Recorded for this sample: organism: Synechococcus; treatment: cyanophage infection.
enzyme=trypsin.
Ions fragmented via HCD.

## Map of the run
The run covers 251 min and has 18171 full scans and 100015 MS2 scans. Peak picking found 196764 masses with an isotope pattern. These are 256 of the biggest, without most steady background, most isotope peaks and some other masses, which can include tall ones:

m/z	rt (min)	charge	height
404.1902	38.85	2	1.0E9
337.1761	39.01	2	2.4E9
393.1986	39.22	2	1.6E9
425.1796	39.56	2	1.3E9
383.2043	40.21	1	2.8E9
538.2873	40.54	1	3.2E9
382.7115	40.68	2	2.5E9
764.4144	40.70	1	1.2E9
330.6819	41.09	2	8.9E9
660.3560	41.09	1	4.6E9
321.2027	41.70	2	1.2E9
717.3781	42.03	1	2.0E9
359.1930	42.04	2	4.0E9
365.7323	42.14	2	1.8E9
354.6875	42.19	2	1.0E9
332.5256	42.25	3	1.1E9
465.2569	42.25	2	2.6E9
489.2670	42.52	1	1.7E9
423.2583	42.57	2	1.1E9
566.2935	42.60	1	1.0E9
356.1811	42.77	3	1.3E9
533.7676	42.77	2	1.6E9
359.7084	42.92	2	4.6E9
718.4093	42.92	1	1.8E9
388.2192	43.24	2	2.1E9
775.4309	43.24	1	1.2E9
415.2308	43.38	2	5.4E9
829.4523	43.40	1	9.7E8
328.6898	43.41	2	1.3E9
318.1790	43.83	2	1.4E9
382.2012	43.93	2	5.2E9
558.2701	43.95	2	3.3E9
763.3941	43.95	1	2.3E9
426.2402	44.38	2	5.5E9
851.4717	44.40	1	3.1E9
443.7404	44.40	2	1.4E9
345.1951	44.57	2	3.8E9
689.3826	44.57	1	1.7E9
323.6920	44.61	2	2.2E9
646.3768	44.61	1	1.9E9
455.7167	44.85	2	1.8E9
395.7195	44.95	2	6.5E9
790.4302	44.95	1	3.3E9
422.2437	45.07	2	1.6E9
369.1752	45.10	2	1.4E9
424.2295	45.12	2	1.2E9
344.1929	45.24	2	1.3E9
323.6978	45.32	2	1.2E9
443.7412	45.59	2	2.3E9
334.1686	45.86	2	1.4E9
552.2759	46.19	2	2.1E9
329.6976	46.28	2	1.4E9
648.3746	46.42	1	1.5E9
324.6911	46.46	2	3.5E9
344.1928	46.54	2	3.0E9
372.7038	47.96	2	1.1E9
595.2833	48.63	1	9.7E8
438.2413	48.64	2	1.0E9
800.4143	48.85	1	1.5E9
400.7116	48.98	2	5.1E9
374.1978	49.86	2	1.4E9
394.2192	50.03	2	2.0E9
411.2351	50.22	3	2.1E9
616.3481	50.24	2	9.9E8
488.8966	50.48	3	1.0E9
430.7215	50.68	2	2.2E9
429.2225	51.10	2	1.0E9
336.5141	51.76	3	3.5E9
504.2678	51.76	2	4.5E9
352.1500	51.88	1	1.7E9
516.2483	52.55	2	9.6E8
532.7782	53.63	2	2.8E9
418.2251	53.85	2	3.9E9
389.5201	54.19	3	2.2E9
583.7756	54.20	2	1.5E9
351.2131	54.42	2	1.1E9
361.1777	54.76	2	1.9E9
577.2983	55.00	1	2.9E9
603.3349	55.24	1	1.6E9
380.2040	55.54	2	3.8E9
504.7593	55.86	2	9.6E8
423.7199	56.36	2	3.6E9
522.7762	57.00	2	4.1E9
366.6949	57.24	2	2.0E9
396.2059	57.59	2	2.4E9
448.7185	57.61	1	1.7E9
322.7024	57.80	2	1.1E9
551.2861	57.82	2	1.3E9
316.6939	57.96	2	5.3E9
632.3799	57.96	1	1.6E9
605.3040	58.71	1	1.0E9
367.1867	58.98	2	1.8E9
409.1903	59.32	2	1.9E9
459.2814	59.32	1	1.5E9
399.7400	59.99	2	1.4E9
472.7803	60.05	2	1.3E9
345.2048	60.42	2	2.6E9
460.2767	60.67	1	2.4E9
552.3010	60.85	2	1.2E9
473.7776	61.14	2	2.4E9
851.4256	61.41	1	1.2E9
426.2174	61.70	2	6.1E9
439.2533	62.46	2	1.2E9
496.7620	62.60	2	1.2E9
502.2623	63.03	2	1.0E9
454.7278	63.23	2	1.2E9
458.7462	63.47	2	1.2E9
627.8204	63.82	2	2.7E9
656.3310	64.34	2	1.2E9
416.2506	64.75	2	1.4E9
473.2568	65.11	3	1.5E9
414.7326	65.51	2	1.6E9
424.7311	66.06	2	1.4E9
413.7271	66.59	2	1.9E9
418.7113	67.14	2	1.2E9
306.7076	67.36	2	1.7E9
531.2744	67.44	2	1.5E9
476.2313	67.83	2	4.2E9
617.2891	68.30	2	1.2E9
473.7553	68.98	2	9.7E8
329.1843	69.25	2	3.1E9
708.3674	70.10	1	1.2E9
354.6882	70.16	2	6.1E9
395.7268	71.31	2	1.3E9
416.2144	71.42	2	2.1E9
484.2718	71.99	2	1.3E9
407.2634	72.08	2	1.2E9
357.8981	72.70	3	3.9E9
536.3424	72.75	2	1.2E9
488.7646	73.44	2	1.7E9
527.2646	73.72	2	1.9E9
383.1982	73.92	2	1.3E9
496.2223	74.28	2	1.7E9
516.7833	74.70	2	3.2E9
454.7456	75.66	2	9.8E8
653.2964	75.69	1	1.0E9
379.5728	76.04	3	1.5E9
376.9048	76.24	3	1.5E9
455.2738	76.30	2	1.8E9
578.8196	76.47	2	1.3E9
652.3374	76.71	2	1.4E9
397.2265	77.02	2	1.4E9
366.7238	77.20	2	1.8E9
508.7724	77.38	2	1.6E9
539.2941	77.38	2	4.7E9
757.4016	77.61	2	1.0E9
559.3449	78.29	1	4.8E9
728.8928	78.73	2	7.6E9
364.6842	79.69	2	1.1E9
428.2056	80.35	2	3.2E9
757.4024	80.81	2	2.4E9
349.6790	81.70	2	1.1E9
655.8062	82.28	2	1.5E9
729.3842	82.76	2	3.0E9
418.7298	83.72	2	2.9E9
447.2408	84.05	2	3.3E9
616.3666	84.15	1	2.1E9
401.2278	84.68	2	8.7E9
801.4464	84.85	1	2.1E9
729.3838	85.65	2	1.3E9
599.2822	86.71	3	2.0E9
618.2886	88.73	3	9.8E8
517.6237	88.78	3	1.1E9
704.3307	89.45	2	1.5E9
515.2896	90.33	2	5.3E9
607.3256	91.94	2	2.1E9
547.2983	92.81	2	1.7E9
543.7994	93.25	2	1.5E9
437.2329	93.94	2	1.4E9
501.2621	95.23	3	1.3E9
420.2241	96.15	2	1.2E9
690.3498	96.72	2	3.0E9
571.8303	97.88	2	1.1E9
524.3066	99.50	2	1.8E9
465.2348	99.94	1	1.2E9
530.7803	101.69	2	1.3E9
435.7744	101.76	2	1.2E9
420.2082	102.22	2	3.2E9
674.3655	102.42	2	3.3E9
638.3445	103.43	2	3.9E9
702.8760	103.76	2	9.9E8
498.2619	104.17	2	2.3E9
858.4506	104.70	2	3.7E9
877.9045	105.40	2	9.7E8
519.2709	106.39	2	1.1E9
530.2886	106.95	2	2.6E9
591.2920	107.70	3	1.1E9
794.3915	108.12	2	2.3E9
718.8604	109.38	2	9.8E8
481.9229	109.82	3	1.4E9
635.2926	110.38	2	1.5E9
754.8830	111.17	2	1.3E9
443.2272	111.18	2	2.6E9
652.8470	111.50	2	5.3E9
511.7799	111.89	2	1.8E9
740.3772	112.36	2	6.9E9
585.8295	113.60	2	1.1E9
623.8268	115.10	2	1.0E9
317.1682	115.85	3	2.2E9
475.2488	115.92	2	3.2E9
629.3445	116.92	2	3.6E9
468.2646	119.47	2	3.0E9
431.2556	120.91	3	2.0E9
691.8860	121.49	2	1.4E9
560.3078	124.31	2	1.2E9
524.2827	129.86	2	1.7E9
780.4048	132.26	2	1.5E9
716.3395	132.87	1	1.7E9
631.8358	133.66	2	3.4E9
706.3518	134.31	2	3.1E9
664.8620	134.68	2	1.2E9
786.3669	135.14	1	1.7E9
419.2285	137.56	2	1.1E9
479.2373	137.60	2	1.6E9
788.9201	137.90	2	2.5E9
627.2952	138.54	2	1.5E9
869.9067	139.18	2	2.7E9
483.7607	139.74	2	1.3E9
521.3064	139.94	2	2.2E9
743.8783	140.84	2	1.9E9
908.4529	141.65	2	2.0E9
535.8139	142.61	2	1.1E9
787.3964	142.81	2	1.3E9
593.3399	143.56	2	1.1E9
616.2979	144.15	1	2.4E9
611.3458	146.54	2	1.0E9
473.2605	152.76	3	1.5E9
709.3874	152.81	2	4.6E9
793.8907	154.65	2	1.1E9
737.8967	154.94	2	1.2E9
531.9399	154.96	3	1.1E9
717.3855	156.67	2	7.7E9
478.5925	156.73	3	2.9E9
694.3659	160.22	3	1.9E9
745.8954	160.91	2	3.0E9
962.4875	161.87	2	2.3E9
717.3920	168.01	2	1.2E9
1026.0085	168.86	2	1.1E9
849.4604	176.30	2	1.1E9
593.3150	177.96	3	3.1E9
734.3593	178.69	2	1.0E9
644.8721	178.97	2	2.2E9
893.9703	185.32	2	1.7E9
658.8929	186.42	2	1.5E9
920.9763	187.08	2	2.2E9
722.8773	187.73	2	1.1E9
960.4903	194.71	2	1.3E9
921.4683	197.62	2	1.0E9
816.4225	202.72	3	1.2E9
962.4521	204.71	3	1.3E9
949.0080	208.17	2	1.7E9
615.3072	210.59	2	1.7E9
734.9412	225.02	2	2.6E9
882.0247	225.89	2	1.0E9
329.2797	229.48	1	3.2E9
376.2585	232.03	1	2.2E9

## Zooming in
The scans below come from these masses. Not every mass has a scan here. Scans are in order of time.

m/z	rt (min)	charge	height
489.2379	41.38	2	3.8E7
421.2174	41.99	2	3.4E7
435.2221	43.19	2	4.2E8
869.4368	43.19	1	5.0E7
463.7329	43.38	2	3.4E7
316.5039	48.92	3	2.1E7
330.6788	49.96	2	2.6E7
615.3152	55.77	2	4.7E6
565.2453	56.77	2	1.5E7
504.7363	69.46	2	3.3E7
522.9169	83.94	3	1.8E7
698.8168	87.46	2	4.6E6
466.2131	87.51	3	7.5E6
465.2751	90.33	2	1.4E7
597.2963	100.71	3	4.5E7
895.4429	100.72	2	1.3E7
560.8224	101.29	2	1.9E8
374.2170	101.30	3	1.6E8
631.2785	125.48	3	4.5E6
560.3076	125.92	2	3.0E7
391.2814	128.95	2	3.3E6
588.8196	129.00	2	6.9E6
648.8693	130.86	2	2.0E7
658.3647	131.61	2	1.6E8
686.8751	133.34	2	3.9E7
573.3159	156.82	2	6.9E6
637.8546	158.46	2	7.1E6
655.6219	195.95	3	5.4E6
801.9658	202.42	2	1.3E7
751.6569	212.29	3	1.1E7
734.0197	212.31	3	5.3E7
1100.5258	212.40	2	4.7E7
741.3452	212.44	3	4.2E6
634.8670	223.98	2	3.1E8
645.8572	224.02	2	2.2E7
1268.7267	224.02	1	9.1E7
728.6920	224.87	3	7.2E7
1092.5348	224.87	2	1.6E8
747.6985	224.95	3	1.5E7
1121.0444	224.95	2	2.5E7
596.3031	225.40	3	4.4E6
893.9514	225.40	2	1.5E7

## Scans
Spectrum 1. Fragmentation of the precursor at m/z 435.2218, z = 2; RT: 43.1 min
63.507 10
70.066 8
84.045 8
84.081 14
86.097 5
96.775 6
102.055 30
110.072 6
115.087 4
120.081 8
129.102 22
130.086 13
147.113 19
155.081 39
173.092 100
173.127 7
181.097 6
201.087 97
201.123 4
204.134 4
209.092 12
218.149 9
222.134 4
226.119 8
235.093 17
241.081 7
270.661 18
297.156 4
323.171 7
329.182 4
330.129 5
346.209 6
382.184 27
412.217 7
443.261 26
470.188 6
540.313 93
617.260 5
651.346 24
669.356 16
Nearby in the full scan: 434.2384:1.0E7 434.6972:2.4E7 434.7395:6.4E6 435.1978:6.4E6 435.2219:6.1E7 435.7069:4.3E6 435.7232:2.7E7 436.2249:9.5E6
Interpreted peaks:
* 147.113 = y1 +K
* 218.149 = y2 +A
* 346.209 = y3 +Q
* 443.261 = y4 +P
* 222.134 = y4²⁺
* 540.313 = y5 +P
* 270.661 = y5²⁺
* 669.356 = y6 +E
* 201.087 = b2 +AE
* 330.129 = b3 +E
* 129.102 = y1-H2O
* 130.086 = y1-NH3
* 201.123 = y2-NH3
* 329.182 = y3-NH3
* 651.346 = y6-H2O
* 173.092 = a2
* 226.119 = internal-PQ
* 297.156 = internal-PQA
* 323.171 = internal-PPQ
* 70.066 = immonium P
* 84.045 = immonium E-H2O
* 84.081 = immonium K-NH3
* 102.055 = immonium E
Possible peptides:
#1 AEEPPQAK: 0.99

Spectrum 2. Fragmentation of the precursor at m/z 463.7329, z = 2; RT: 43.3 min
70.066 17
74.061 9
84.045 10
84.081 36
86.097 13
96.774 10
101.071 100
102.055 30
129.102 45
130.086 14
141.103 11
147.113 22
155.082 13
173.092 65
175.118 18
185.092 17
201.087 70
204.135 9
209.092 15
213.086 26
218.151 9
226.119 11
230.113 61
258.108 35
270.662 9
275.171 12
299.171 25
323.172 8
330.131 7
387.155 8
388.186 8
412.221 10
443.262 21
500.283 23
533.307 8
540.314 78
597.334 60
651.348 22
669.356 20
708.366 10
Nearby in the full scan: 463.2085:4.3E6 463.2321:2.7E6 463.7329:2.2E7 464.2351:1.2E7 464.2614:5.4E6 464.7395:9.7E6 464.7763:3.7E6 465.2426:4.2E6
Relative to scan 1, this peptide measures about 57.02 Da heavier. Shared peaks include scan 1's y1, y2, y4, y5, y5²⁺ and y6. Shifted by that mass: scan 1's b2 to 258.108, b3 to 387.155.
Interpreted peaks:
* 147.113 = y1 +K
* 218.151 = y2 +A
* 443.262 = y4 +PQ
* 540.314 = y5 +P
* 270.662 = y5²⁺
* 669.356 = y6 +E
* 258.108 = b2 +[Carbamidomethyl]-AE
* 387.155 = b3 +E
* 129.102 = y1-H2O
* 130.086 = y1-NH3
* 651.348 = y6-H2O
* 101.071 = a1
* 230.113 = a2
* 226.119 = internal-PQ
* 323.172 = internal-PPQ
* 70.066 = immonium P
* 84.045 = immonium E-H2O
* 84.081 = immonium K-NH3
* 102.055 = immonium E
Possible peptides:
#1 [Carbamidomethyl]-AEEPPQAK: 0.55
#2 AE[Carbamidomethyl]EPPQAK: 0.15
Too few site-determining ions to place the modification firmly.

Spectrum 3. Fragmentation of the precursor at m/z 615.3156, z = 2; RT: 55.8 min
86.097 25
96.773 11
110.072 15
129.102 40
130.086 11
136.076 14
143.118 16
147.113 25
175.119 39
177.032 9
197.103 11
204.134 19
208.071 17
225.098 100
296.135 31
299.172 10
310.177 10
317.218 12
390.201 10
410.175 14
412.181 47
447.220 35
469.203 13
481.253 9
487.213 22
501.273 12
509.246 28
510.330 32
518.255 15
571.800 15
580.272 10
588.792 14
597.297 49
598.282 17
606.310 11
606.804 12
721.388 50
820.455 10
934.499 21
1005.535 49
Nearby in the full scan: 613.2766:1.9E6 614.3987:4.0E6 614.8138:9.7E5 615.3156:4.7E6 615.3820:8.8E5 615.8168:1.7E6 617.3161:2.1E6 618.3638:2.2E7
Interpreted peaks:
* 147.113 = y1 +K
* 310.177 = y2 +Y
* 721.388 = y6
* 820.455 = y7 +V
* 934.499 = y8 +N
* 1005.535 = y9 +A
* 571.800 = y10²⁺ +H
* 225.098 = b2 +SH
* 296.135 = b3 +A
* 410.175 = b4 +N
* 509.246 = b5 +V
* 129.102 = y1-H2O
* 130.086 = y1-NH3
* 197.103 = a2
* 481.253 = a5
* 606.804 = prec-NH3²⁺
* 110.072 = immonium H
* 136.076 = immonium Y
Possible peptides:
#1 SHANVPVNTYK: 0.99

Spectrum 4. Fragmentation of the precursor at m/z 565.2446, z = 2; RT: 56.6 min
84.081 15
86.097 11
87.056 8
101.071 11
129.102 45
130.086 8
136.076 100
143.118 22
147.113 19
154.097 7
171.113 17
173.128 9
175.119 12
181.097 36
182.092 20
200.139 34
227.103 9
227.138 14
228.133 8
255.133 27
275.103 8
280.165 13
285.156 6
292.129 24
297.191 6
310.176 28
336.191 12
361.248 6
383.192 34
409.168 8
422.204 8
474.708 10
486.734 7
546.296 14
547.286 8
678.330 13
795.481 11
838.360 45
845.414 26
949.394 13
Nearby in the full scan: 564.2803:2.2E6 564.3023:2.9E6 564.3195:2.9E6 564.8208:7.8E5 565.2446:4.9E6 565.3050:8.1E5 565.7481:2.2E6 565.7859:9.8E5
Interpreted peaks:
* 147.113 = y1 +K
* 361.248 = y3 +TL
* 678.330 = y6 +SDD
* 838.360 = y7 +C[Carbamidomethyl]
* 292.129 = b2 +YQ
* 129.102 = y1-H2O
* 130.086 = y1-NH3
* 949.394 = y8-NH3
* 474.708 = y8-H2O²⁺
* 275.103 = b2-NH3
* 84.081 = immonium K-NH3
* 86.097 = immonium L/I
* 101.071 = immonium Q
* 136.076 = immonium Y
Possible peptides:
#1 YQC[Carbamidomethyl]SDDTLK: 0.99

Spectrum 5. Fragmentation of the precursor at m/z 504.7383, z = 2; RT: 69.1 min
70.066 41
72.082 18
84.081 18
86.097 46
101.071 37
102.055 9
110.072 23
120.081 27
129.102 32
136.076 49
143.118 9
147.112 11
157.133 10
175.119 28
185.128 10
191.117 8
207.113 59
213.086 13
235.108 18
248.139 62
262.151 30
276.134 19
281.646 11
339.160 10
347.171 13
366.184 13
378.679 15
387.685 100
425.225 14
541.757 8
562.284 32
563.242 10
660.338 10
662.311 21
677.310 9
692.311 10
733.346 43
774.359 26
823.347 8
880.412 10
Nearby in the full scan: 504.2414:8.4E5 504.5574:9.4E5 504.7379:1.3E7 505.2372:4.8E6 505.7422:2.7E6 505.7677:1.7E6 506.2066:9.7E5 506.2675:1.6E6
Interpreted peaks:
* 175.119 = y1 +R
* 262.151 = y2 +S
* 563.242 = y5 +EGD
* 662.311 = y6 +V
* 733.346 = y7 +A
* 880.412 = y8 +F
* 276.134 = b2 +[Carbamidomethyl]-AF
* 347.171 = b3 +A
* 101.071 = a1
* 248.139 = a2
* 72.082 = immonium V
* 102.055 = immonium E
* 120.081 = immonium F
Possible peptides:
#1 [Carbamidomethyl]-AFAVEGDSR: 0.85

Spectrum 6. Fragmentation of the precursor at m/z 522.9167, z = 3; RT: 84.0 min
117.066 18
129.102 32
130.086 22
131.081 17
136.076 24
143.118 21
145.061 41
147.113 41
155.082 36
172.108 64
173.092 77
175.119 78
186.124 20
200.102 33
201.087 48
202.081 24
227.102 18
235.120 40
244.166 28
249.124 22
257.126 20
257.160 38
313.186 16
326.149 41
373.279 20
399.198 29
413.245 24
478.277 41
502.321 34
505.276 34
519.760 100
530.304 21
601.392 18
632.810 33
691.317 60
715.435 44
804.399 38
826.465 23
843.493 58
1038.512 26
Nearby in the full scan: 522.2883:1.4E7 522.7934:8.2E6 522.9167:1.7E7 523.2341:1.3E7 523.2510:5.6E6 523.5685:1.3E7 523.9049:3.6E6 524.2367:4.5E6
Interpreted peaks:
* 175.119 = y1 +R
* 691.317 = y6
* 804.399 = y7 +L
* 1038.512 = y9 +PH
* 519.760 = y9²⁺
* 632.810 = y11²⁺ +PE
* 145.061 = b2 +SG
* 202.081 = b3 +G
* 117.066 = a2
Possible peptides:
#1 SGGTPEPHLGMEQAR: 0.99

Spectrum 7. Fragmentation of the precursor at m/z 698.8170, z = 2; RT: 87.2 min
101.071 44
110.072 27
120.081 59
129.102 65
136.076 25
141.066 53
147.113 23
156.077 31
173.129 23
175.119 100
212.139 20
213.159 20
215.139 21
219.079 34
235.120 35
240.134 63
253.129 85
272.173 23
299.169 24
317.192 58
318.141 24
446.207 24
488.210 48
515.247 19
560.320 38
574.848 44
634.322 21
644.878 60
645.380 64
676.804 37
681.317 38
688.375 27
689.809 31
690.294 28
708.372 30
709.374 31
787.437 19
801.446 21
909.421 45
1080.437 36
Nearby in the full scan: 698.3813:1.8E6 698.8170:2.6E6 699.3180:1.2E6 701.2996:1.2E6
Interpreted peaks:
* 175.119 = y1 +R
* 317.192 = y3 +AA
* 909.421 = y7
* 488.210 = b4
* 1080.437 = b8
* 446.207 = y7-H2O²⁺
* 689.809 = prec-H2O²⁺
* 101.071 = immonium Q
* 136.076 = immonium Y
Possible peptides:
#1 TRDDWYQDAAR: 0.90

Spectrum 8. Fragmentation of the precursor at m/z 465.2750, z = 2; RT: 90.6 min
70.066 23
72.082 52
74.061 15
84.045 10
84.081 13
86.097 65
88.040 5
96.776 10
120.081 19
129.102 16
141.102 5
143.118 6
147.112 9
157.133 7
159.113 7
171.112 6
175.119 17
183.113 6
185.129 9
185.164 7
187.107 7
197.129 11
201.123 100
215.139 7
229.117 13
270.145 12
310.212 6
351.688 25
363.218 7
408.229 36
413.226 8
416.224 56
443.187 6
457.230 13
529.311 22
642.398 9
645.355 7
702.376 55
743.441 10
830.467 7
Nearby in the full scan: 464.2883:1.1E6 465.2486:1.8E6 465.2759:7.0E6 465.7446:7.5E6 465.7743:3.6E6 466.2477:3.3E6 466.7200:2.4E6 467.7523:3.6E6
Interpreted peaks:
* 175.119 = y1 +R
* 416.224 = y4 +PSG
* 529.311 = y5 +L
* 642.398 = y6 +L
* 743.441 = y7 +T
* 830.467 = y8 +S
* 187.107 = b2 +VS
* 363.218 = y7-H2O²⁺
* 270.145 = b3-H2O
* 159.113 = a2
* 197.129 = internal-TL-H2O
* 215.139 = internal-TL
* 70.066 = immonium P
* 72.082 = immonium V
* 74.061 = immonium T
* 86.097 = immonium L/I
Possible peptides:
#1 VSTLLPSGR: 0.99

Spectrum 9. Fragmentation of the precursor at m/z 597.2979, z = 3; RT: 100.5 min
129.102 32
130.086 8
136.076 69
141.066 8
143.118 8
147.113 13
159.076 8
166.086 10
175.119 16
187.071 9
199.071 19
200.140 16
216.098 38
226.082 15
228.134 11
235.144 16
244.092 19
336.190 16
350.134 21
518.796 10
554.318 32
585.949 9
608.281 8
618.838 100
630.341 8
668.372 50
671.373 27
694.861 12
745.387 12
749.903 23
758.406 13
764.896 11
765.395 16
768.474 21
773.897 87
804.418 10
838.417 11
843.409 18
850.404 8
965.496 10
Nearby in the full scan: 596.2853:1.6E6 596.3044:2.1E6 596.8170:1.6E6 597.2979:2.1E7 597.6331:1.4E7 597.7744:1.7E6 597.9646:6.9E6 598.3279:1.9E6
Interpreted peaks:
* 147.113 = y1 +K
* 671.373 = y6
* 336.190 = y6²⁺
* 758.406 = y7 +S
* 630.341 = y11²⁺
* 694.861 = y12²⁺ +E
* 745.387 = y13²⁺ +T
* 773.897 = y14²⁺ +G
* 838.417 = y15²⁺ +E
* 244.092 = b2 +NE
* 129.102 = y1-H2O
* 130.086 = y1-NH3
* 764.896 = y14-H2O²⁺
* 226.082 = b2-H2O
* 216.098 = a2
* 765.395 = y14-H2O²⁺ iso1
Possible peptides:
#1 NEGTERPFTSPLNAEK: 0.99

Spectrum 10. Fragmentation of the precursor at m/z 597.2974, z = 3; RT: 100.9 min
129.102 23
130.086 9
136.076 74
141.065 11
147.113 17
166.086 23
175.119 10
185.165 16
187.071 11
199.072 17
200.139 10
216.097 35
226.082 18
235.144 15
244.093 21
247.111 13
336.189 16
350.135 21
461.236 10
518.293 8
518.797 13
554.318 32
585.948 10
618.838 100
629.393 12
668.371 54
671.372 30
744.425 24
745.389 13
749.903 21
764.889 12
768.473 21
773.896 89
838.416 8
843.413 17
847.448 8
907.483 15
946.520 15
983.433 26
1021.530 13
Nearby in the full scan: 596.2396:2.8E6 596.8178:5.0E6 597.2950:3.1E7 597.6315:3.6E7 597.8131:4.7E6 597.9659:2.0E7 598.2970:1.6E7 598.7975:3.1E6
The same precursor as scan 9 and at about the same time. Recurring here: that scan's b2, y1, y6, y6²⁺, y13²⁺, y14²⁺ and y15²⁺.
Interpreted peaks:
* 147.113 = y1 +K
* 461.236 = y4 +NAE
* 671.372 = y6 +PL
* 336.189 = y6²⁺
* 745.389 = y13²⁺
* 773.896 = y14²⁺ +G
* 838.416 = y15²⁺ +E
* 244.093 = b2 +NE
* 129.102 = y1-H2O
* 130.086 = y1-NH3
* 764.889 = y14-H2O²⁺
* 226.082 = b2-H2O
* 216.097 = a2
Possible peptides:
#1 NEGTERPFTSPLNAEK: 0.90

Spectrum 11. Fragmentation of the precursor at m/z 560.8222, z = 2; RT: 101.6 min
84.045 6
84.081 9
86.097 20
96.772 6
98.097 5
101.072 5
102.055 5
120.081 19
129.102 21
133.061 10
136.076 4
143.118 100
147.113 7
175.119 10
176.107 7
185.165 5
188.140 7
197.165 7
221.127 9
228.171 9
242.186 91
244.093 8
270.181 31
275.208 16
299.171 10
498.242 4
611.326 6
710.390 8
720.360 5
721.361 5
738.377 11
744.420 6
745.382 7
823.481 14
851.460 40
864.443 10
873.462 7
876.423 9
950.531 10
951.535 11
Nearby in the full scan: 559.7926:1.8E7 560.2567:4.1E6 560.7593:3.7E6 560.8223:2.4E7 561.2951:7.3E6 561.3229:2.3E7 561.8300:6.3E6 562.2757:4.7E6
Interpreted peaks:
* 147.113 = y1 +K
* 275.208 = y2 +K
* 738.377 = y6
* 851.460 = y7 +L
* 950.531 = y8 +V
* 270.181 = b2 +[Carbamidomethyl]-LV
* 129.102 = y1-H2O
* 143.118 = a1
* 242.186 = a2
* 84.081 = immonium K-NH3
* 86.097 = immonium L/I
* 120.081 = immonium F
* 951.535 = y8 iso1
Possible peptides:
#1 [Carbamidomethyl]-LVLSDFNKK: 0.85

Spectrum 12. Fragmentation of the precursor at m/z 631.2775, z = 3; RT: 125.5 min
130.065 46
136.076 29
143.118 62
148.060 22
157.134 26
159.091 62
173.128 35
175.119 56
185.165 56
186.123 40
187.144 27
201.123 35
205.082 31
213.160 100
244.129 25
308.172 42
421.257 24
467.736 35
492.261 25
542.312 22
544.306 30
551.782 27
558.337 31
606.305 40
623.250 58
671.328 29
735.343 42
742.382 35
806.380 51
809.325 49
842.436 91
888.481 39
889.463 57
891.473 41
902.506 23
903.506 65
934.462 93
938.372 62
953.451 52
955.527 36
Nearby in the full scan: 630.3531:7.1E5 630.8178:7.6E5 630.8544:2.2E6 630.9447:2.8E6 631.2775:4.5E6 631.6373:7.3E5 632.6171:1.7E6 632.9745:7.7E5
Interpreted peaks:
* 175.119 = y1 +R
* 492.261 = y4 +GLM[Oxidation]
* 606.305 = y5 +N
* 735.343 = y6 +E
* 806.380 = y7 +A
* 953.451 = y8 +F
* 623.250 = b6
* 809.325 = b7 +W
* 938.372 = b8 +E
* 742.382 = y7-CH4SO
* 159.091 = immonium W
Possible peptides:
#1 AHGNENWEFAENGLM[Oxidation]R at M+1: 0.99

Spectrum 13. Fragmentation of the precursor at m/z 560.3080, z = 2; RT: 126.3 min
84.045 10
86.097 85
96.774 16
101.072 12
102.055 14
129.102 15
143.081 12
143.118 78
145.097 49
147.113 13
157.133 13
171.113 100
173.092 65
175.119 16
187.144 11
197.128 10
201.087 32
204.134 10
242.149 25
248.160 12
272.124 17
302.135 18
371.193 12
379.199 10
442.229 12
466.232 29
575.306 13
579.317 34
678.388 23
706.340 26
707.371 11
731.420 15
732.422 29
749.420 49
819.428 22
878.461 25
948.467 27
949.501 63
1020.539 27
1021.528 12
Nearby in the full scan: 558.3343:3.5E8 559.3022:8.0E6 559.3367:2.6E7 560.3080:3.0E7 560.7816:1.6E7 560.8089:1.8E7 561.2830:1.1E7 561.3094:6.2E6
Interpreted peaks:
* 147.113 = y1 +K
* 248.160 = y2 +T
* 379.199 = y3 +M
* 466.232 = y4 +S
* 579.317 = y5 +L
* 678.388 = y6 +V
* 749.420 = y7 +A
* 878.461 = y8 +E
* 949.501 = y9 +A
* 1020.539 = y10 +A
* 171.113 = b2 +VA
* 242.149 = b3 +A
* 371.193 = b4 +E
* 442.229 = b5 +A
* 129.102 = y1-H2O
* 143.118 = a2
* 143.081 = internal-AA
* 173.092 = internal-AE-CO
* 201.087 = internal-AE
* 272.124 = internal-AAE
* 84.045 = immonium E-H2O
* 86.097 = immonium L/I
* 102.055 = immonium E
Possible peptides:
#1 VAAEAVLSMTK: 0.99

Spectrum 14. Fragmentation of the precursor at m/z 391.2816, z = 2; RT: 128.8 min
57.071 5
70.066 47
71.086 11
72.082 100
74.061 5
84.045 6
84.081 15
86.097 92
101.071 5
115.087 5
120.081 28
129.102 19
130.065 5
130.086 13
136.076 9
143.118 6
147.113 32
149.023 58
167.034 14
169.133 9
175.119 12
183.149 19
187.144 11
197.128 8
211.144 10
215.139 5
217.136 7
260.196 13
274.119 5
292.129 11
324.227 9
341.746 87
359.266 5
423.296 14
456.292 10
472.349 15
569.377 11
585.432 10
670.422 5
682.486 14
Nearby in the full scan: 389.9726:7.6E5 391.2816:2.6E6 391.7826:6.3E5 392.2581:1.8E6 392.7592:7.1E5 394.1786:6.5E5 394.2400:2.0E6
Interpreted peaks:
* 147.113 = y1 +K
* 260.196 = y2 +I
* 359.266 = y3 +V
* 472.349 = y4 +L
* 585.432 = y5 +I
* 682.486 = y6 +P
* 341.746 = y6²⁺
* 197.128 = b2 +VP
* 423.296 = b4 +IL
* 129.102 = y1-H2O
* 130.086 = y1-NH3
* 169.133 = a2
* 183.149 = internal-PI-CO
* 211.144 = internal-PI
* 324.227 = internal-PIL
* 70.066 = immonium P
* 72.082 = immonium V
* 84.081 = immonium K-NH3
* 86.097 = immonium L/I
Possible peptides:
#1 VPILVIK: 0.99

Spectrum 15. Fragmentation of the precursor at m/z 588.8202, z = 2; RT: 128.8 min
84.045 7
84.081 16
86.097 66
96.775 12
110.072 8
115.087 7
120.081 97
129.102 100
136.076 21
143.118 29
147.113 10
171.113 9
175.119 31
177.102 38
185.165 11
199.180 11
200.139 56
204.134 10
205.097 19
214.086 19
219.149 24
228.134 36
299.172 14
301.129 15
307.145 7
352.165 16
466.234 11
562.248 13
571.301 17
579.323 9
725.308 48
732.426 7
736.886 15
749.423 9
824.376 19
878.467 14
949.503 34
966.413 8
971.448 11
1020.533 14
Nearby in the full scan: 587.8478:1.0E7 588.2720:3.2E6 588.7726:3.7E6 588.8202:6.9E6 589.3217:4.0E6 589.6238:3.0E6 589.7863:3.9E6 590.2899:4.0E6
Relative to scan 13, the neutral mass is about 57.02 Da heavier. The peaks in common include scan 13's y1, y4, y5, y7, y8, y9 and y10. Moved by the same mass: scan 13's b2 to 228.134, b3 to 299.172.
Interpreted peaks:
* 147.113 = y1 +K
* 466.234 = y4 +SMT
* 579.323 = y5 +L
* 749.423 = y7 +AV
* 878.467 = y8 +E
* 949.503 = y9 +A
* 1020.533 = y10 +A
* 228.134 = b2 +[Carbamidomethyl]-VA
* 299.172 = b3 +A
* 129.102 = a1
* 200.139 = a2
* 143.118 = internal-AV-CO
* 171.113 = internal-AV
* 84.045 = immonium E-H2O
* 84.081 = immonium K-NH3
* 86.097 = immonium L/I
Possible peptides:
#1 [Carbamidomethyl]-VAAEAVLSMTK: 0.85

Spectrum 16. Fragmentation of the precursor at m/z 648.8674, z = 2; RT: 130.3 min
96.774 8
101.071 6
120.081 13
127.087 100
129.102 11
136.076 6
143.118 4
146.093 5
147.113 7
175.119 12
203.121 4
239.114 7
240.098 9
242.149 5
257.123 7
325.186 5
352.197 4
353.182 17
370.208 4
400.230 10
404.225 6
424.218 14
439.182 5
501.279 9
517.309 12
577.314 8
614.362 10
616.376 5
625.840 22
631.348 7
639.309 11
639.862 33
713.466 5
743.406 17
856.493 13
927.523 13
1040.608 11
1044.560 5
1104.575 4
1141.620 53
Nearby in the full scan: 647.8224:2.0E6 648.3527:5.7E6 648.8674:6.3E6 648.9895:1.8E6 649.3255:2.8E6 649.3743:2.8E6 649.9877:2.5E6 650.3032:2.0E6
Interpreted peaks:
* 175.119 = y1 +R
* 400.230 = y3 +PQ
* 501.279 = y4 +T
* 614.362 = y5 +L
* 743.406 = y6 +E
* 856.493 = y7 +L
* 927.523 = y8 +A
* 1040.608 = y9 +L
* 257.123 = b2 +QQ
* 370.208 = b3 +L
* 239.114 = b2-H2O
* 240.098 = b2-NH3
* 352.197 = b3-H2O
* 353.182 = b3-NH3
* 424.218 = b4-NH3
* 101.071 = a1
* 639.862 = prec-H2O²⁺
Possible peptides:
#1 QQLALELTPQR: 0.99

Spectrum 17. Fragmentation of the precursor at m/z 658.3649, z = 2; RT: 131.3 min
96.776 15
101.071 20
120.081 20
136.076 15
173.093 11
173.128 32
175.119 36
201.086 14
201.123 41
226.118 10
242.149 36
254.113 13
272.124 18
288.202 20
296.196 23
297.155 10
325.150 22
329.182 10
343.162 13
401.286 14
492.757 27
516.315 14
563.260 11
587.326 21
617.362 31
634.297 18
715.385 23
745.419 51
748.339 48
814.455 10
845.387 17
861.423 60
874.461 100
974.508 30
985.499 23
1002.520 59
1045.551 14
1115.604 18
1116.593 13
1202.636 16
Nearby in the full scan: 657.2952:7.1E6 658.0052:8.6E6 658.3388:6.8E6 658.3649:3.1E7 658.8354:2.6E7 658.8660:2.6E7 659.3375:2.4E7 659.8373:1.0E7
Interpreted peaks:
* 175.119 = y1 +R
* 288.202 = y2 +I
* 401.286 = y3 +I
* 516.315 = y4 +D
* 617.362 = y5 +T
* 745.419 = y6 +Q
* 874.461 = y7 +E
* 1002.520 = y8 +Q
* 1115.604 = y9 +L
* 1202.636 = y10 +S
* 201.123 = b2 +LS
* 985.499 = y8-NH3
* 492.757 = y8-H2O²⁺
* 296.196 = b3-H2O
* 173.128 = a2
* 242.149 = internal-LQ
* 329.182 = internal-SLQ
* 101.071 = immonium Q
Possible peptides:
#1 LSLQEQTDIIR: 0.99

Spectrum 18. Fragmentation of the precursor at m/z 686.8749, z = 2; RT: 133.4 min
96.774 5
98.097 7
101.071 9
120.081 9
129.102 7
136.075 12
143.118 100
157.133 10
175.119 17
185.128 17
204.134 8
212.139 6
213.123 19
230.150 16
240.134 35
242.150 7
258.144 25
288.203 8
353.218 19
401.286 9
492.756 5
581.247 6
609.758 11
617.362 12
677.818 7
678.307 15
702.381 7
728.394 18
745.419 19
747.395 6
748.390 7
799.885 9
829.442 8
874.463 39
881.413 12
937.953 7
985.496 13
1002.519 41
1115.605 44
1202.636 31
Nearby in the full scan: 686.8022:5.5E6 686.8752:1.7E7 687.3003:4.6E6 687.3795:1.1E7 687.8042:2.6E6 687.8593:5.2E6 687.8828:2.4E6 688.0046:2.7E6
Relative to scan 17, the neutral mass is about 57.02 Da heavier. Shared peaks include that scan's y2, y3, y5, y6, y7, y8, y9 and y10. Moved by the same mass: scan 17's b2 to 258.144.
Interpreted peaks:
* 175.119 = y1 +R
* 288.203 = y2 +I
* 401.286 = y3 +I
* 617.362 = y5 +TD
* 745.419 = y6 +Q
* 874.463 = y7 +E
* 1002.519 = y8 +Q
* 1115.605 = y9 +L
* 1202.636 = y10 +S
* 258.144 = b2 +[Carbamidomethyl]-LS
* 728.394 = y6-NH3
* 985.496 = y8-NH3
* 492.756 = y8-H2O²⁺
* 240.134 = b2-H2O
* 353.218 = b3-H2O
* 143.118 = a1
* 230.150 = a2
* 242.150 = internal-LQ
* 101.071 = immonium Q
Possible peptides:
#1 [Carbamidomethyl]-LSLQEQTDIIR: 0.85

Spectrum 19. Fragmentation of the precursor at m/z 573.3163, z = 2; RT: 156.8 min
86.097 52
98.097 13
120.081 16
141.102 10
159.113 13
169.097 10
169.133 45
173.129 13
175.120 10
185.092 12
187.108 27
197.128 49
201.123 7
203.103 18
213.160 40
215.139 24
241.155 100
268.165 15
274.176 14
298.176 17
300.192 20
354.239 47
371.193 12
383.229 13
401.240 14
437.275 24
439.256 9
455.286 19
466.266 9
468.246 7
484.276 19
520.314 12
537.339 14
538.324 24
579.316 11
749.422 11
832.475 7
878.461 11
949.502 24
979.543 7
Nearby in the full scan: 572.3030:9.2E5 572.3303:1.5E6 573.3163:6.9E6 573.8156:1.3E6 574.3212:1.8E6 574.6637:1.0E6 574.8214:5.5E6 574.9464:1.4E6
Against scan 13, this peptide measures about 26.02 Da heavier. The peaks in common include scan 13's y5, y7, y8 and y9. Shifted by that mass: that scan's b2 to 197.128, b3 to 268.165, b5 to 468.246.
Interpreted peaks:
* 579.316 = y5
* 749.422 = y7 +AV
* 878.461 = y8 +E
* 949.502 = y9 +A
* 197.128 = b2 +[Delta:H(2)C(2)]-VA
* 268.165 = b3 +A
* 468.246 = b5 +EA
* 98.097 = a1
* 169.133 = a2
* 300.192 = internal-VLS
* 371.193 = internal-AEAV
* 86.097 = immonium L/I
Possible peptides:
#1 [Delta:H(2)C(2)]-VAAEAVLSMTK: 0.85

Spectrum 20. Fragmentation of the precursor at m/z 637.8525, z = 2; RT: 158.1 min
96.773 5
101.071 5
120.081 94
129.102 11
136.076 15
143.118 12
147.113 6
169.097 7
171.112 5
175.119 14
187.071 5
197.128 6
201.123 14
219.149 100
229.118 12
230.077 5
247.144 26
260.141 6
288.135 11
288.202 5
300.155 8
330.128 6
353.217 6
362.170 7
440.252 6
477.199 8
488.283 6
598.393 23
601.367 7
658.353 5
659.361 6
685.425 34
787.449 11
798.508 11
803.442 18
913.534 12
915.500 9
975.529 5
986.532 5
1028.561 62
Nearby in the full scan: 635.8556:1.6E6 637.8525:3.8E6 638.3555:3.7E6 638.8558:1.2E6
Interpreted peaks:
* 147.113 = y1 +K
* 598.393 = y6
* 685.425 = y7 +S
* 798.508 = y8 +L
* 913.534 = y9 +D
* 1028.561 = y10 +D
* 247.144 = b2 +FV
* 362.170 = b3 +D
* 477.199 = b4 +D
* 129.102 = y1-H2O
* 219.149 = a2
* 169.097 = internal-PA
* 201.123 = internal-LS
* 229.118 = internal-DL
* 330.128 = internal-VDD
* 353.217 = internal-PAAL
* 120.081 = immonium F
Possible peptides:
#1 FVDDLSPAALVK: 0.99

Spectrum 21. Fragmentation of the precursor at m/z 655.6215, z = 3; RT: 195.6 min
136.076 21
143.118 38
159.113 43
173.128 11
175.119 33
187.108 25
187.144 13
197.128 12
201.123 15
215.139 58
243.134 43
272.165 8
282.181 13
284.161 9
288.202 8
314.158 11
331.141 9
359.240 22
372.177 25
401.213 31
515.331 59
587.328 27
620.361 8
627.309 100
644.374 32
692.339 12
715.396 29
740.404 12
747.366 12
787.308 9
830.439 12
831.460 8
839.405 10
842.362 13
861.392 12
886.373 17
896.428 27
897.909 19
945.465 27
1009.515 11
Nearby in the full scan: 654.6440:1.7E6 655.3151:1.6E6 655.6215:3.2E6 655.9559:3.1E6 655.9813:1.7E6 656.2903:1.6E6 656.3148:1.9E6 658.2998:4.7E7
Interpreted peaks:
* 175.119 = y1 +R
* 401.213 = y3 +PE
* 627.309 = y5 +PE
* 314.158 = y5²⁺
* 243.134 = b2 +IE
* 372.177 = b3 +E
* 215.139 = a2
* 282.181 = internal-AIP
Possible peptides:
#1 IEELMAAVDEAIPEPER, carrying an iron(III) ion in place of three protons (+52.911 Da) at an undetermined site: 0.40

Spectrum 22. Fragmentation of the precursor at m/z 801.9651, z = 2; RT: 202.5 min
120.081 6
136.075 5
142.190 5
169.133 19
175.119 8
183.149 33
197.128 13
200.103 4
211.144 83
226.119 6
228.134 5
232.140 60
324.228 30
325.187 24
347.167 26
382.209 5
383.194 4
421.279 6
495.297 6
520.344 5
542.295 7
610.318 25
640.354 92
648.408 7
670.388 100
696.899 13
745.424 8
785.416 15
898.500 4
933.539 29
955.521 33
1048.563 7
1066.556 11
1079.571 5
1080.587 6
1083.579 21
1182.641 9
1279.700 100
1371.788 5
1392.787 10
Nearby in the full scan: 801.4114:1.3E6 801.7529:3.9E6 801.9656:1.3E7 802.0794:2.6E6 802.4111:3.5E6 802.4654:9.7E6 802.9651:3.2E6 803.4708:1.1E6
Interpreted peaks:
* 175.119 = y1 +R
* 232.140 = y2 +G
* 347.167 = y3 +N[Deamidated]
* 670.388 = y6 +PLL
* 785.416 = y7 +D
* 898.500 = y8 +L
* 955.521 = y9 +G
* 1083.579 = y10 +Q
* 542.295 = y10²⁺
* 1182.641 = y11 +V
* 1279.700 = y12 +P
* 640.354 = y12²⁺
* 1392.787 = y13 +I
* 696.899 = y13²⁺
* 745.424 = y14²⁺ +P
* 211.144 = b2 +LP
* 324.228 = b3 +I
* 421.279 = b4 +P
* 520.344 = b5 +V
* 648.408 = b6 +Q
* 933.539 = b9 +GLD
* 1371.788 = b13
* 1066.556 = y10-NH3
* 183.149 = a2
* 169.133 = internal-PV-CO
* 197.128 = internal-PV
* 228.134 = internal-VQ
* 325.187 = internal-PVQ
* 382.209 = internal-PVQG
* 383.194 = internal-GLDP
* 610.318 = internal-PVQGLD
Possible peptides:
#1 LPIPVQGLDPLLN[Deamidated]GR: 0.99

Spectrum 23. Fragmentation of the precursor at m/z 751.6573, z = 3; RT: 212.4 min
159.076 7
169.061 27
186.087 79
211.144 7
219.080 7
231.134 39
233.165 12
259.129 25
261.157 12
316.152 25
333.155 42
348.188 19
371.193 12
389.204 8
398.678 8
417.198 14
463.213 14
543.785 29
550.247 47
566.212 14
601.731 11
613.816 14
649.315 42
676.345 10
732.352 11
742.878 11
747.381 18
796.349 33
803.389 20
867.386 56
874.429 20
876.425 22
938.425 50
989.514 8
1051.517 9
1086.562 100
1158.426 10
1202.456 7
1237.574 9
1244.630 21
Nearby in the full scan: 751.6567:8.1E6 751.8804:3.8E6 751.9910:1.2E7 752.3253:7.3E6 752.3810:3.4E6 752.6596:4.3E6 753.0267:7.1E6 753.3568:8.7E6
Interpreted peaks:
* 261.157 = y2 +NK
* 348.188 = y3 +S
* 463.213 = y4 +D
* 550.247 = y5 +S
* 649.315 = y6 +V
* 796.349 = y7 +M[Oxidation]
* 398.678 = y7²⁺
* 867.386 = y8 +A
* 938.425 = y9 +A
* 1051.517 = y10 +L
* 1237.574 = y12 +DA
* 186.087 = b2 +GQ
* 333.155 = b3 +F
* 1202.456 = b11
* 316.152 = y6-H2O²⁺
* 732.352 = y7-CH4SO
* 803.389 = y8-CH4SO
* 874.429 = y9-CH4SO
* 169.061 = b2-NH3
* 219.080 = internal-AM[Oxidation]
* 371.193 = internal-DALA
* 389.204 = internal-ISTS
Possible peptides:
#1 GQFISTSEIDALAAM[Oxidation]VSDSNK and an iron(III) ion in place of three protons (+52.911 Da), position not fixed by the fragments: 0.90

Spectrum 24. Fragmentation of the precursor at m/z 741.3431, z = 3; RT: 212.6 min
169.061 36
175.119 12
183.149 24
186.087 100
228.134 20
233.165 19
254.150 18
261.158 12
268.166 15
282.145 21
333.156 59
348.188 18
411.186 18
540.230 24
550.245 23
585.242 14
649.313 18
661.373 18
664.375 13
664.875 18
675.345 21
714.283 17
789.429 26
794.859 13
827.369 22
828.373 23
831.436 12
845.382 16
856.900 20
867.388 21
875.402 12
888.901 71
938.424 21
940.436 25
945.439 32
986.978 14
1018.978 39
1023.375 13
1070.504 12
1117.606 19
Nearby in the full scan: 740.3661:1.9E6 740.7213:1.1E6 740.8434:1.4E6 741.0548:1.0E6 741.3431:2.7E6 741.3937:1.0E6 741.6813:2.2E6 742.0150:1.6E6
Compared with scan 23, the neutral mass is about 30.94 Da lighter. Shared peaks include scan 23's b2, b3, y2, y3, y5, y6, y8 and y9.
Interpreted peaks:
* 261.158 = y2 +NK
* 348.188 = y3 +S
* 550.245 = y5 +SD
* 649.313 = y6 +V
* 867.388 = y8 +AM[Oxidation]
* 938.424 = y9 +A
* 794.859 = y15²⁺
* 845.382 = y16²⁺ +T
* 888.901 = y17²⁺ +S
* 945.439 = y18²⁺ +I
* 1018.978 = y19²⁺ +F
* 186.087 = b2 +GQ
* 333.156 = b3 +F
* 856.900 = y17-CH4SO²⁺
* 986.978 = y19-CH4SO²⁺
* 169.061 = b2-NH3
Possible peptides:
#1 GQFISTSEIDALAAM[Oxidation]VSDSNK + a sodium ion in place of a proton (+21.982 Da) (site open): 0.90

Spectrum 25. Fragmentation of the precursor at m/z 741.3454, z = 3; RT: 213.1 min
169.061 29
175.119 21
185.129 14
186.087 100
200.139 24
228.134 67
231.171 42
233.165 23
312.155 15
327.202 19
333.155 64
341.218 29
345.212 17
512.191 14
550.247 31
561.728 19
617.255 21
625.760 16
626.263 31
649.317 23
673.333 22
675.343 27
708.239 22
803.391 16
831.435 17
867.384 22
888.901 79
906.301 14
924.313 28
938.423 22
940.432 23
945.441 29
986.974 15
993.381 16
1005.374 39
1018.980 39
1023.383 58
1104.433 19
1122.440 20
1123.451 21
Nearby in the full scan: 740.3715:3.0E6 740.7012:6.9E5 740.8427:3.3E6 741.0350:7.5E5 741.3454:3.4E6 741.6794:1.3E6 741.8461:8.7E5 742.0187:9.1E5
Interpreted peaks:
* 550.247 = y5
* 649.317 = y6 +V
* 867.384 = y8 +AM[Oxidation]
* 938.423 = y9 +A
* 888.901 = y17²⁺
* 945.441 = y18²⁺ +I
* 1018.980 = y19²⁺ +F
* 186.087 = b2 +GQ
* 333.155 = b3 +F
* 803.391 = y8-CH4SO
* 986.974 = y19-CH4SO²⁺
* 169.061 = b2-NH3
* 327.202 = internal-ALAA
Possible peptides:
#1 GQFISTSEIDALAAM[Oxidation]VSDSNK and a sodium ion in place of a proton (+21.982 Da), position not fixed by the fragments: 0.40

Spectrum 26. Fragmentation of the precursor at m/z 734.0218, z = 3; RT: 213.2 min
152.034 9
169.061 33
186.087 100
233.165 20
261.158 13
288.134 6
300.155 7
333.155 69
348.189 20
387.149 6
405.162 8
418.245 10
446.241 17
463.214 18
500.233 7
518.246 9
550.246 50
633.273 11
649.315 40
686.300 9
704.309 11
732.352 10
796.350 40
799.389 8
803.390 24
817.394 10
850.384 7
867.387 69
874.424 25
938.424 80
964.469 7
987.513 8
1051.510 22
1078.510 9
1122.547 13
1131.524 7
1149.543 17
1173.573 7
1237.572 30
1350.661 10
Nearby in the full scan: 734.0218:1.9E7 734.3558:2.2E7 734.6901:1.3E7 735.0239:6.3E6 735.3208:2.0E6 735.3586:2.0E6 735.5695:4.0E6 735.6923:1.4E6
Relative to scan 24, the neutral mass is about 21.96 Da lighter. The peaks in common include that scan's b2, b3, y2, y3, y5, y6, y8 and y9.
Interpreted peaks:
* 261.158 = y2 +NK
* 348.189 = y3 +S
* 463.214 = y4 +D
* 550.246 = y5 +S
* 649.315 = y6 +V
* 796.350 = y7 +M[Oxidation]
* 867.387 = y8 +A
* 938.424 = y9 +A
* 1051.510 = y10 +L
* 1122.547 = y11 +A
* 1237.572 = y12 +D
* 1350.661 = y13 +I
* 186.087 = b2 +GQ
* 333.155 = b3 +F
* 446.241 = b4 +I
* 1078.510 = b10
* 1149.543 = b11 +A
* 732.352 = y7-CH4SO
* 803.390 = y8-CH4SO
* 874.424 = y9-CH4SO
* 987.513 = y10-CH4SO
* 1173.573 = y12-CH4SO
* 169.061 = b2-NH3
* 1131.524 = b11-H2O
* 418.245 = a4
* 300.155 = internal-IDA
* 405.162 = internal-STSE
Possible peptides:
#1 GQFISTSEIDALAAM[Oxidation]VSDSNK: 0.99

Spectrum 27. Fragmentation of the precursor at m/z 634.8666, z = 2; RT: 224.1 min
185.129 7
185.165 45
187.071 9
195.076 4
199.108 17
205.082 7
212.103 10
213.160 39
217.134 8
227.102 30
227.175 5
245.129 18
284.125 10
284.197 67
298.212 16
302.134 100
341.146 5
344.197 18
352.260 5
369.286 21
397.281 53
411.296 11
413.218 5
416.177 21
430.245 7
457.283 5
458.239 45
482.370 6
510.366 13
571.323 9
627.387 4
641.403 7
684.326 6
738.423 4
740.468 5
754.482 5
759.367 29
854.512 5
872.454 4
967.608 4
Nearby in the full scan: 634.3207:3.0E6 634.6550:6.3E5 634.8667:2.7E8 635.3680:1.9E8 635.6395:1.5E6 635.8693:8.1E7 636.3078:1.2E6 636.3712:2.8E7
Interpreted peaks:
* 205.082 = y2 +EG
* 302.134 = y3 +P
* 416.177 = y4 +N
* 759.367 = y7 +PFV
* 872.454 = y8 +L
* 213.160 = b2 +IV
* 284.197 = b3 +A
* 397.281 = b4 +L
* 510.366 = b5 +L
* 754.482 = b7 +PF
* 187.071 = y2-H2O
* 284.125 = y3-H2O
* 185.165 = a2
* 369.286 = a4
* 482.370 = a5
* 185.129 = internal-AL
* 199.108 = internal-PE-CO
* 212.103 = internal-NP
* 217.134 = internal-PF-CO
* 227.102 = internal-PE
* 227.175 = internal-LL
* 245.129 = internal-PF
* 298.212 = internal-ALL
* 341.146 = internal-NPE
* 344.197 = internal-PFV
* 457.283 = internal-LPFV
* 458.239 = internal-PFVN
Possible peptides:
#1 IVALLPFVNPEG: 0.99

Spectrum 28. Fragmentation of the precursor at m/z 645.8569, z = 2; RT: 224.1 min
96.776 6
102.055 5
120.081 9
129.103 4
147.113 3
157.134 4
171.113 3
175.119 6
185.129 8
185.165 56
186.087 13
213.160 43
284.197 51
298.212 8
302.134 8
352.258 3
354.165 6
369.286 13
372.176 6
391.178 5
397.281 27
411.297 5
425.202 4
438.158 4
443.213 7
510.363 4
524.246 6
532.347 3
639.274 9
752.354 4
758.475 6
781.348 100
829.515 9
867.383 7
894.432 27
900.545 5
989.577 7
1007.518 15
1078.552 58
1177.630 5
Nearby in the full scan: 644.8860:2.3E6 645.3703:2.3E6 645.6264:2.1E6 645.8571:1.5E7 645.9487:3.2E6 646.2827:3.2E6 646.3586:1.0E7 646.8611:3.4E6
Interpreted peaks: nothing assigned
Possible peptides: not identified

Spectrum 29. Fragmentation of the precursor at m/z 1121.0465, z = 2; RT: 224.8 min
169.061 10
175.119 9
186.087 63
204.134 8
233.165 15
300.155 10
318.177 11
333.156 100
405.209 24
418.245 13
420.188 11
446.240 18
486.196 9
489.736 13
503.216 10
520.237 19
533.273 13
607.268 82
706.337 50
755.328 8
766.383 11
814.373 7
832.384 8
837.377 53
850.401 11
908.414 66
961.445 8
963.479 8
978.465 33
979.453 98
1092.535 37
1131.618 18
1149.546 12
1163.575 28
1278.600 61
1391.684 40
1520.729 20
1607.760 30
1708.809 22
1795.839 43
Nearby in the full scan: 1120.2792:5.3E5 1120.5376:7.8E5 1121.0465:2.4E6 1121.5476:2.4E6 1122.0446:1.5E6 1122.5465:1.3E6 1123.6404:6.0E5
Interpreted peaks: nothing assigned
Possible peptides: unknown

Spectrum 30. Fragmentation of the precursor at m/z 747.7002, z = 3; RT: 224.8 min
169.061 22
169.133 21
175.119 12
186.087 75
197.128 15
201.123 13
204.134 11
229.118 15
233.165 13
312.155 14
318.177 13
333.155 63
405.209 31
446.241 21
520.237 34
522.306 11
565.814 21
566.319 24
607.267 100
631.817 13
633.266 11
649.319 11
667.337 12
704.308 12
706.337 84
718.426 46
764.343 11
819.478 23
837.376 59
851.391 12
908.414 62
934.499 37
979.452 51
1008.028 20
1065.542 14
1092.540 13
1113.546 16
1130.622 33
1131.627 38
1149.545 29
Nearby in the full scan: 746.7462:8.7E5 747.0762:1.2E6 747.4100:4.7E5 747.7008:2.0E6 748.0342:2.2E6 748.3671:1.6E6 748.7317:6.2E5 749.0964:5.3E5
Interpreted peaks: nothing assigned
Possible peptides: no confident match

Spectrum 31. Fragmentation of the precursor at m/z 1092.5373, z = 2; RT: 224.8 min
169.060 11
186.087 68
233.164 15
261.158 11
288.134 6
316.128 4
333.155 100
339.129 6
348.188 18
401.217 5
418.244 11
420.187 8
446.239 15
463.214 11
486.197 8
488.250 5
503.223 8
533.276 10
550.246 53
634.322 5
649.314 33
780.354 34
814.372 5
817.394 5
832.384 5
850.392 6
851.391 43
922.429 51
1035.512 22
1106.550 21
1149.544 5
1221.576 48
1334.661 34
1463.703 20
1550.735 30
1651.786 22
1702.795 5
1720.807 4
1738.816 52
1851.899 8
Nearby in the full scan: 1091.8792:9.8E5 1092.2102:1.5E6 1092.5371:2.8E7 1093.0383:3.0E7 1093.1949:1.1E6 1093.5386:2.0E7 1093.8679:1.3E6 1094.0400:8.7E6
Against scan 26, the neutral mass is about 15.98 Da lighter. Shared peaks include that scan's b3, b4, b11, y2, y3, y4, y5 and y6. Shifted by that mass: that scan's y7 to 780.354, y8 to 851.391, y9 to 922.429, y10 to 1035.512, y11 to 1106.550.
Interpreted peaks:
* 261.158 = y2 +NK
* 348.188 = y3 +S
* 463.214 = y4 +D
* 550.246 = y5 +S
* 649.314 = y6 +V
* 780.354 = y7 +M
* 851.391 = y8 +A
* 922.429 = y9 +A
* 1035.512 = y10 +L
* 1106.550 = y11 +A
* 1221.576 = y12 +D
* 1334.661 = y13 +I
* 1463.703 = y14 +E
* 1550.735 = y15 +S
* 1651.786 = y16 +T
* 1738.816 = y17 +S
* 1851.899 = y18 +I
* 186.087 = b2 +GQ
* 333.155 = b3 +F
* 446.239 = b4 +I
* 533.276 = b5 +S
* 634.322 = b6 +T
* 850.392 = b8 +SE
* 1149.544 = b11 +IDA
* 817.394 = y16-H2O²⁺
* 1720.807 = y17-H2O
* 169.060 = b2-NH3
* 316.128 = b3-NH3
* 832.384 = b8-H2O
* 418.244 = a4
Possible peptides:
#1 GQFISTSEIDALAAMVSDSNK: 0.90

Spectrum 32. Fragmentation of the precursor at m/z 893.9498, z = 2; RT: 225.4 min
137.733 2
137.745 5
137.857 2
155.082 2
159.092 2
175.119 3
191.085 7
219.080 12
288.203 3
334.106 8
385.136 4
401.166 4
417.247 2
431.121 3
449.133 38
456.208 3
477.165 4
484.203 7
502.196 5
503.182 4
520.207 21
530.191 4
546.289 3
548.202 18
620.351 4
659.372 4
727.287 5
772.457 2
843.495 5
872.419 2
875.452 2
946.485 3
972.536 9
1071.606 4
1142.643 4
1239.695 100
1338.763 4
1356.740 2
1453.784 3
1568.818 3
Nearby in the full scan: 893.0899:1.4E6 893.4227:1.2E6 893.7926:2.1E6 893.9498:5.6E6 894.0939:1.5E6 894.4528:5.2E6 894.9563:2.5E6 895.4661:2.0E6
Interpreted peaks:
* 175.119 = y1 +R
* 288.203 = y2 +L
* 417.247 = y3 +E
* 546.289 = y4 +E
* 659.372 = y5 +L
* 772.457 = y6 +L
* 843.495 = y7 +A
* 972.536 = y8 +E
* 1071.606 = y9 +V
* 1142.643 = y10 +A
* 1239.695 = y11 +P
* 620.351 = y11²⁺
* 1338.763 = y12 +V
* 1453.784 = y13 +D
* 1568.818 = y14 +D
* 219.080 = b2 +M[Oxidation]A
* 334.106 = b3 +D
* 449.133 = b4 +D
* 548.202 = b5 +V
* 155.082 = b2-CH4SO
* 385.136 = b4-CH4SO
* 431.121 = b4-H2O
* 484.203 = b5-CH4SO
* 530.191 = b5-H2O
* 191.085 = a2
* 520.207 = a5
* 401.166 = internal-ADDV
Possible peptides:
#1 M[Oxidation]ADDVPAVEALLEELR: 0.99

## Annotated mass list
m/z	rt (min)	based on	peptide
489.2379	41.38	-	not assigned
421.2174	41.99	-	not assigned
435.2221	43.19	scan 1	AEEPPQAK
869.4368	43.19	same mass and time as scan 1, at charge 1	AEEPPQAK
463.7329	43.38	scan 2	[Carbamidomethyl]-AEEPPQAK (uncertain)
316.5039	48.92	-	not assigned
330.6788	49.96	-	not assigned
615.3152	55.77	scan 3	SHANVPVNTYK
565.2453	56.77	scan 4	YQC[Carbamidomethyl]SDDTLK
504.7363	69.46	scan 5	[Carbamidomethyl]-AFAVEGDSR
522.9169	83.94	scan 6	SGGTPEPHLGMEQAR
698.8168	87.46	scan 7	TRDDWYQDAAR
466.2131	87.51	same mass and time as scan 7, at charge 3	TRDDWYQDAAR
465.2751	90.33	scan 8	VSTLLPSGR
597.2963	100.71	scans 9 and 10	NEGTERPFTSPLNAEK
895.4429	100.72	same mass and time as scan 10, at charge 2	NEGTERPFTSPLNAEK
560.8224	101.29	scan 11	[Carbamidomethyl]-LVLSDFNKK
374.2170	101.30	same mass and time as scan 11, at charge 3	[Carbamidomethyl]-LVLSDFNKK
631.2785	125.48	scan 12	AHGNENWEFAENGLM[Oxidation]R at M+1
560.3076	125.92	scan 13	VAAEAVLSMTK
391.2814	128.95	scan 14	VPILVIK
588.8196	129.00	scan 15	[Carbamidomethyl]-VAAEAVLSMTK
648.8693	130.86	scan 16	QQLALELTPQR
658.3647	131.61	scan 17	LSLQEQTDIIR
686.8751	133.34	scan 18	[Carbamidomethyl]-LSLQEQTDIIR
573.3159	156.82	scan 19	[Delta:H(2)C(2)]-VAAEAVLSMTK
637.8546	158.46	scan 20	FVDDLSPAALVK
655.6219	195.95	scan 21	IEELMAAVDEAIPEPER + an iron(III) ion in place of three protons (+52.911 Da) (site open) (only a guess)
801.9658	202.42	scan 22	LPIPVQGLDPLLN[Deamidated]GR
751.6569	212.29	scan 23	GQFISTSEIDALAAM[Oxidation]VSDSNK plus an iron(III) ion in place of three protons (+52.911 Da), site not determined
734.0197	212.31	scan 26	GQFISTSEIDALAAM[Oxidation]VSDSNK
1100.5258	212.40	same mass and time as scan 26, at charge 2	GQFISTSEIDALAAM[Oxidation]VSDSNK
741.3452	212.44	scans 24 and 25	GQFISTSEIDALAAM[Oxidation]VSDSNK with a sodium ion in place of a proton (+21.982 Da); the site is not settled
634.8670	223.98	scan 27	IVALLPFVNPEG
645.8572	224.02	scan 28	not assigned
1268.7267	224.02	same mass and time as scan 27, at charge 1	IVALLPFVNPEG
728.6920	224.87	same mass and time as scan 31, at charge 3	GQFISTSEIDALAAMVSDSNK
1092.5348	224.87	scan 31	GQFISTSEIDALAAMVSDSNK
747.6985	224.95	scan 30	not assigned
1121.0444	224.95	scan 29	not assigned
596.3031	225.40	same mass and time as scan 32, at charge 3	M[Oxidation]ADDVPAVEALLEELR
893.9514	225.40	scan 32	M[Oxidation]ADDVPAVEALLEELR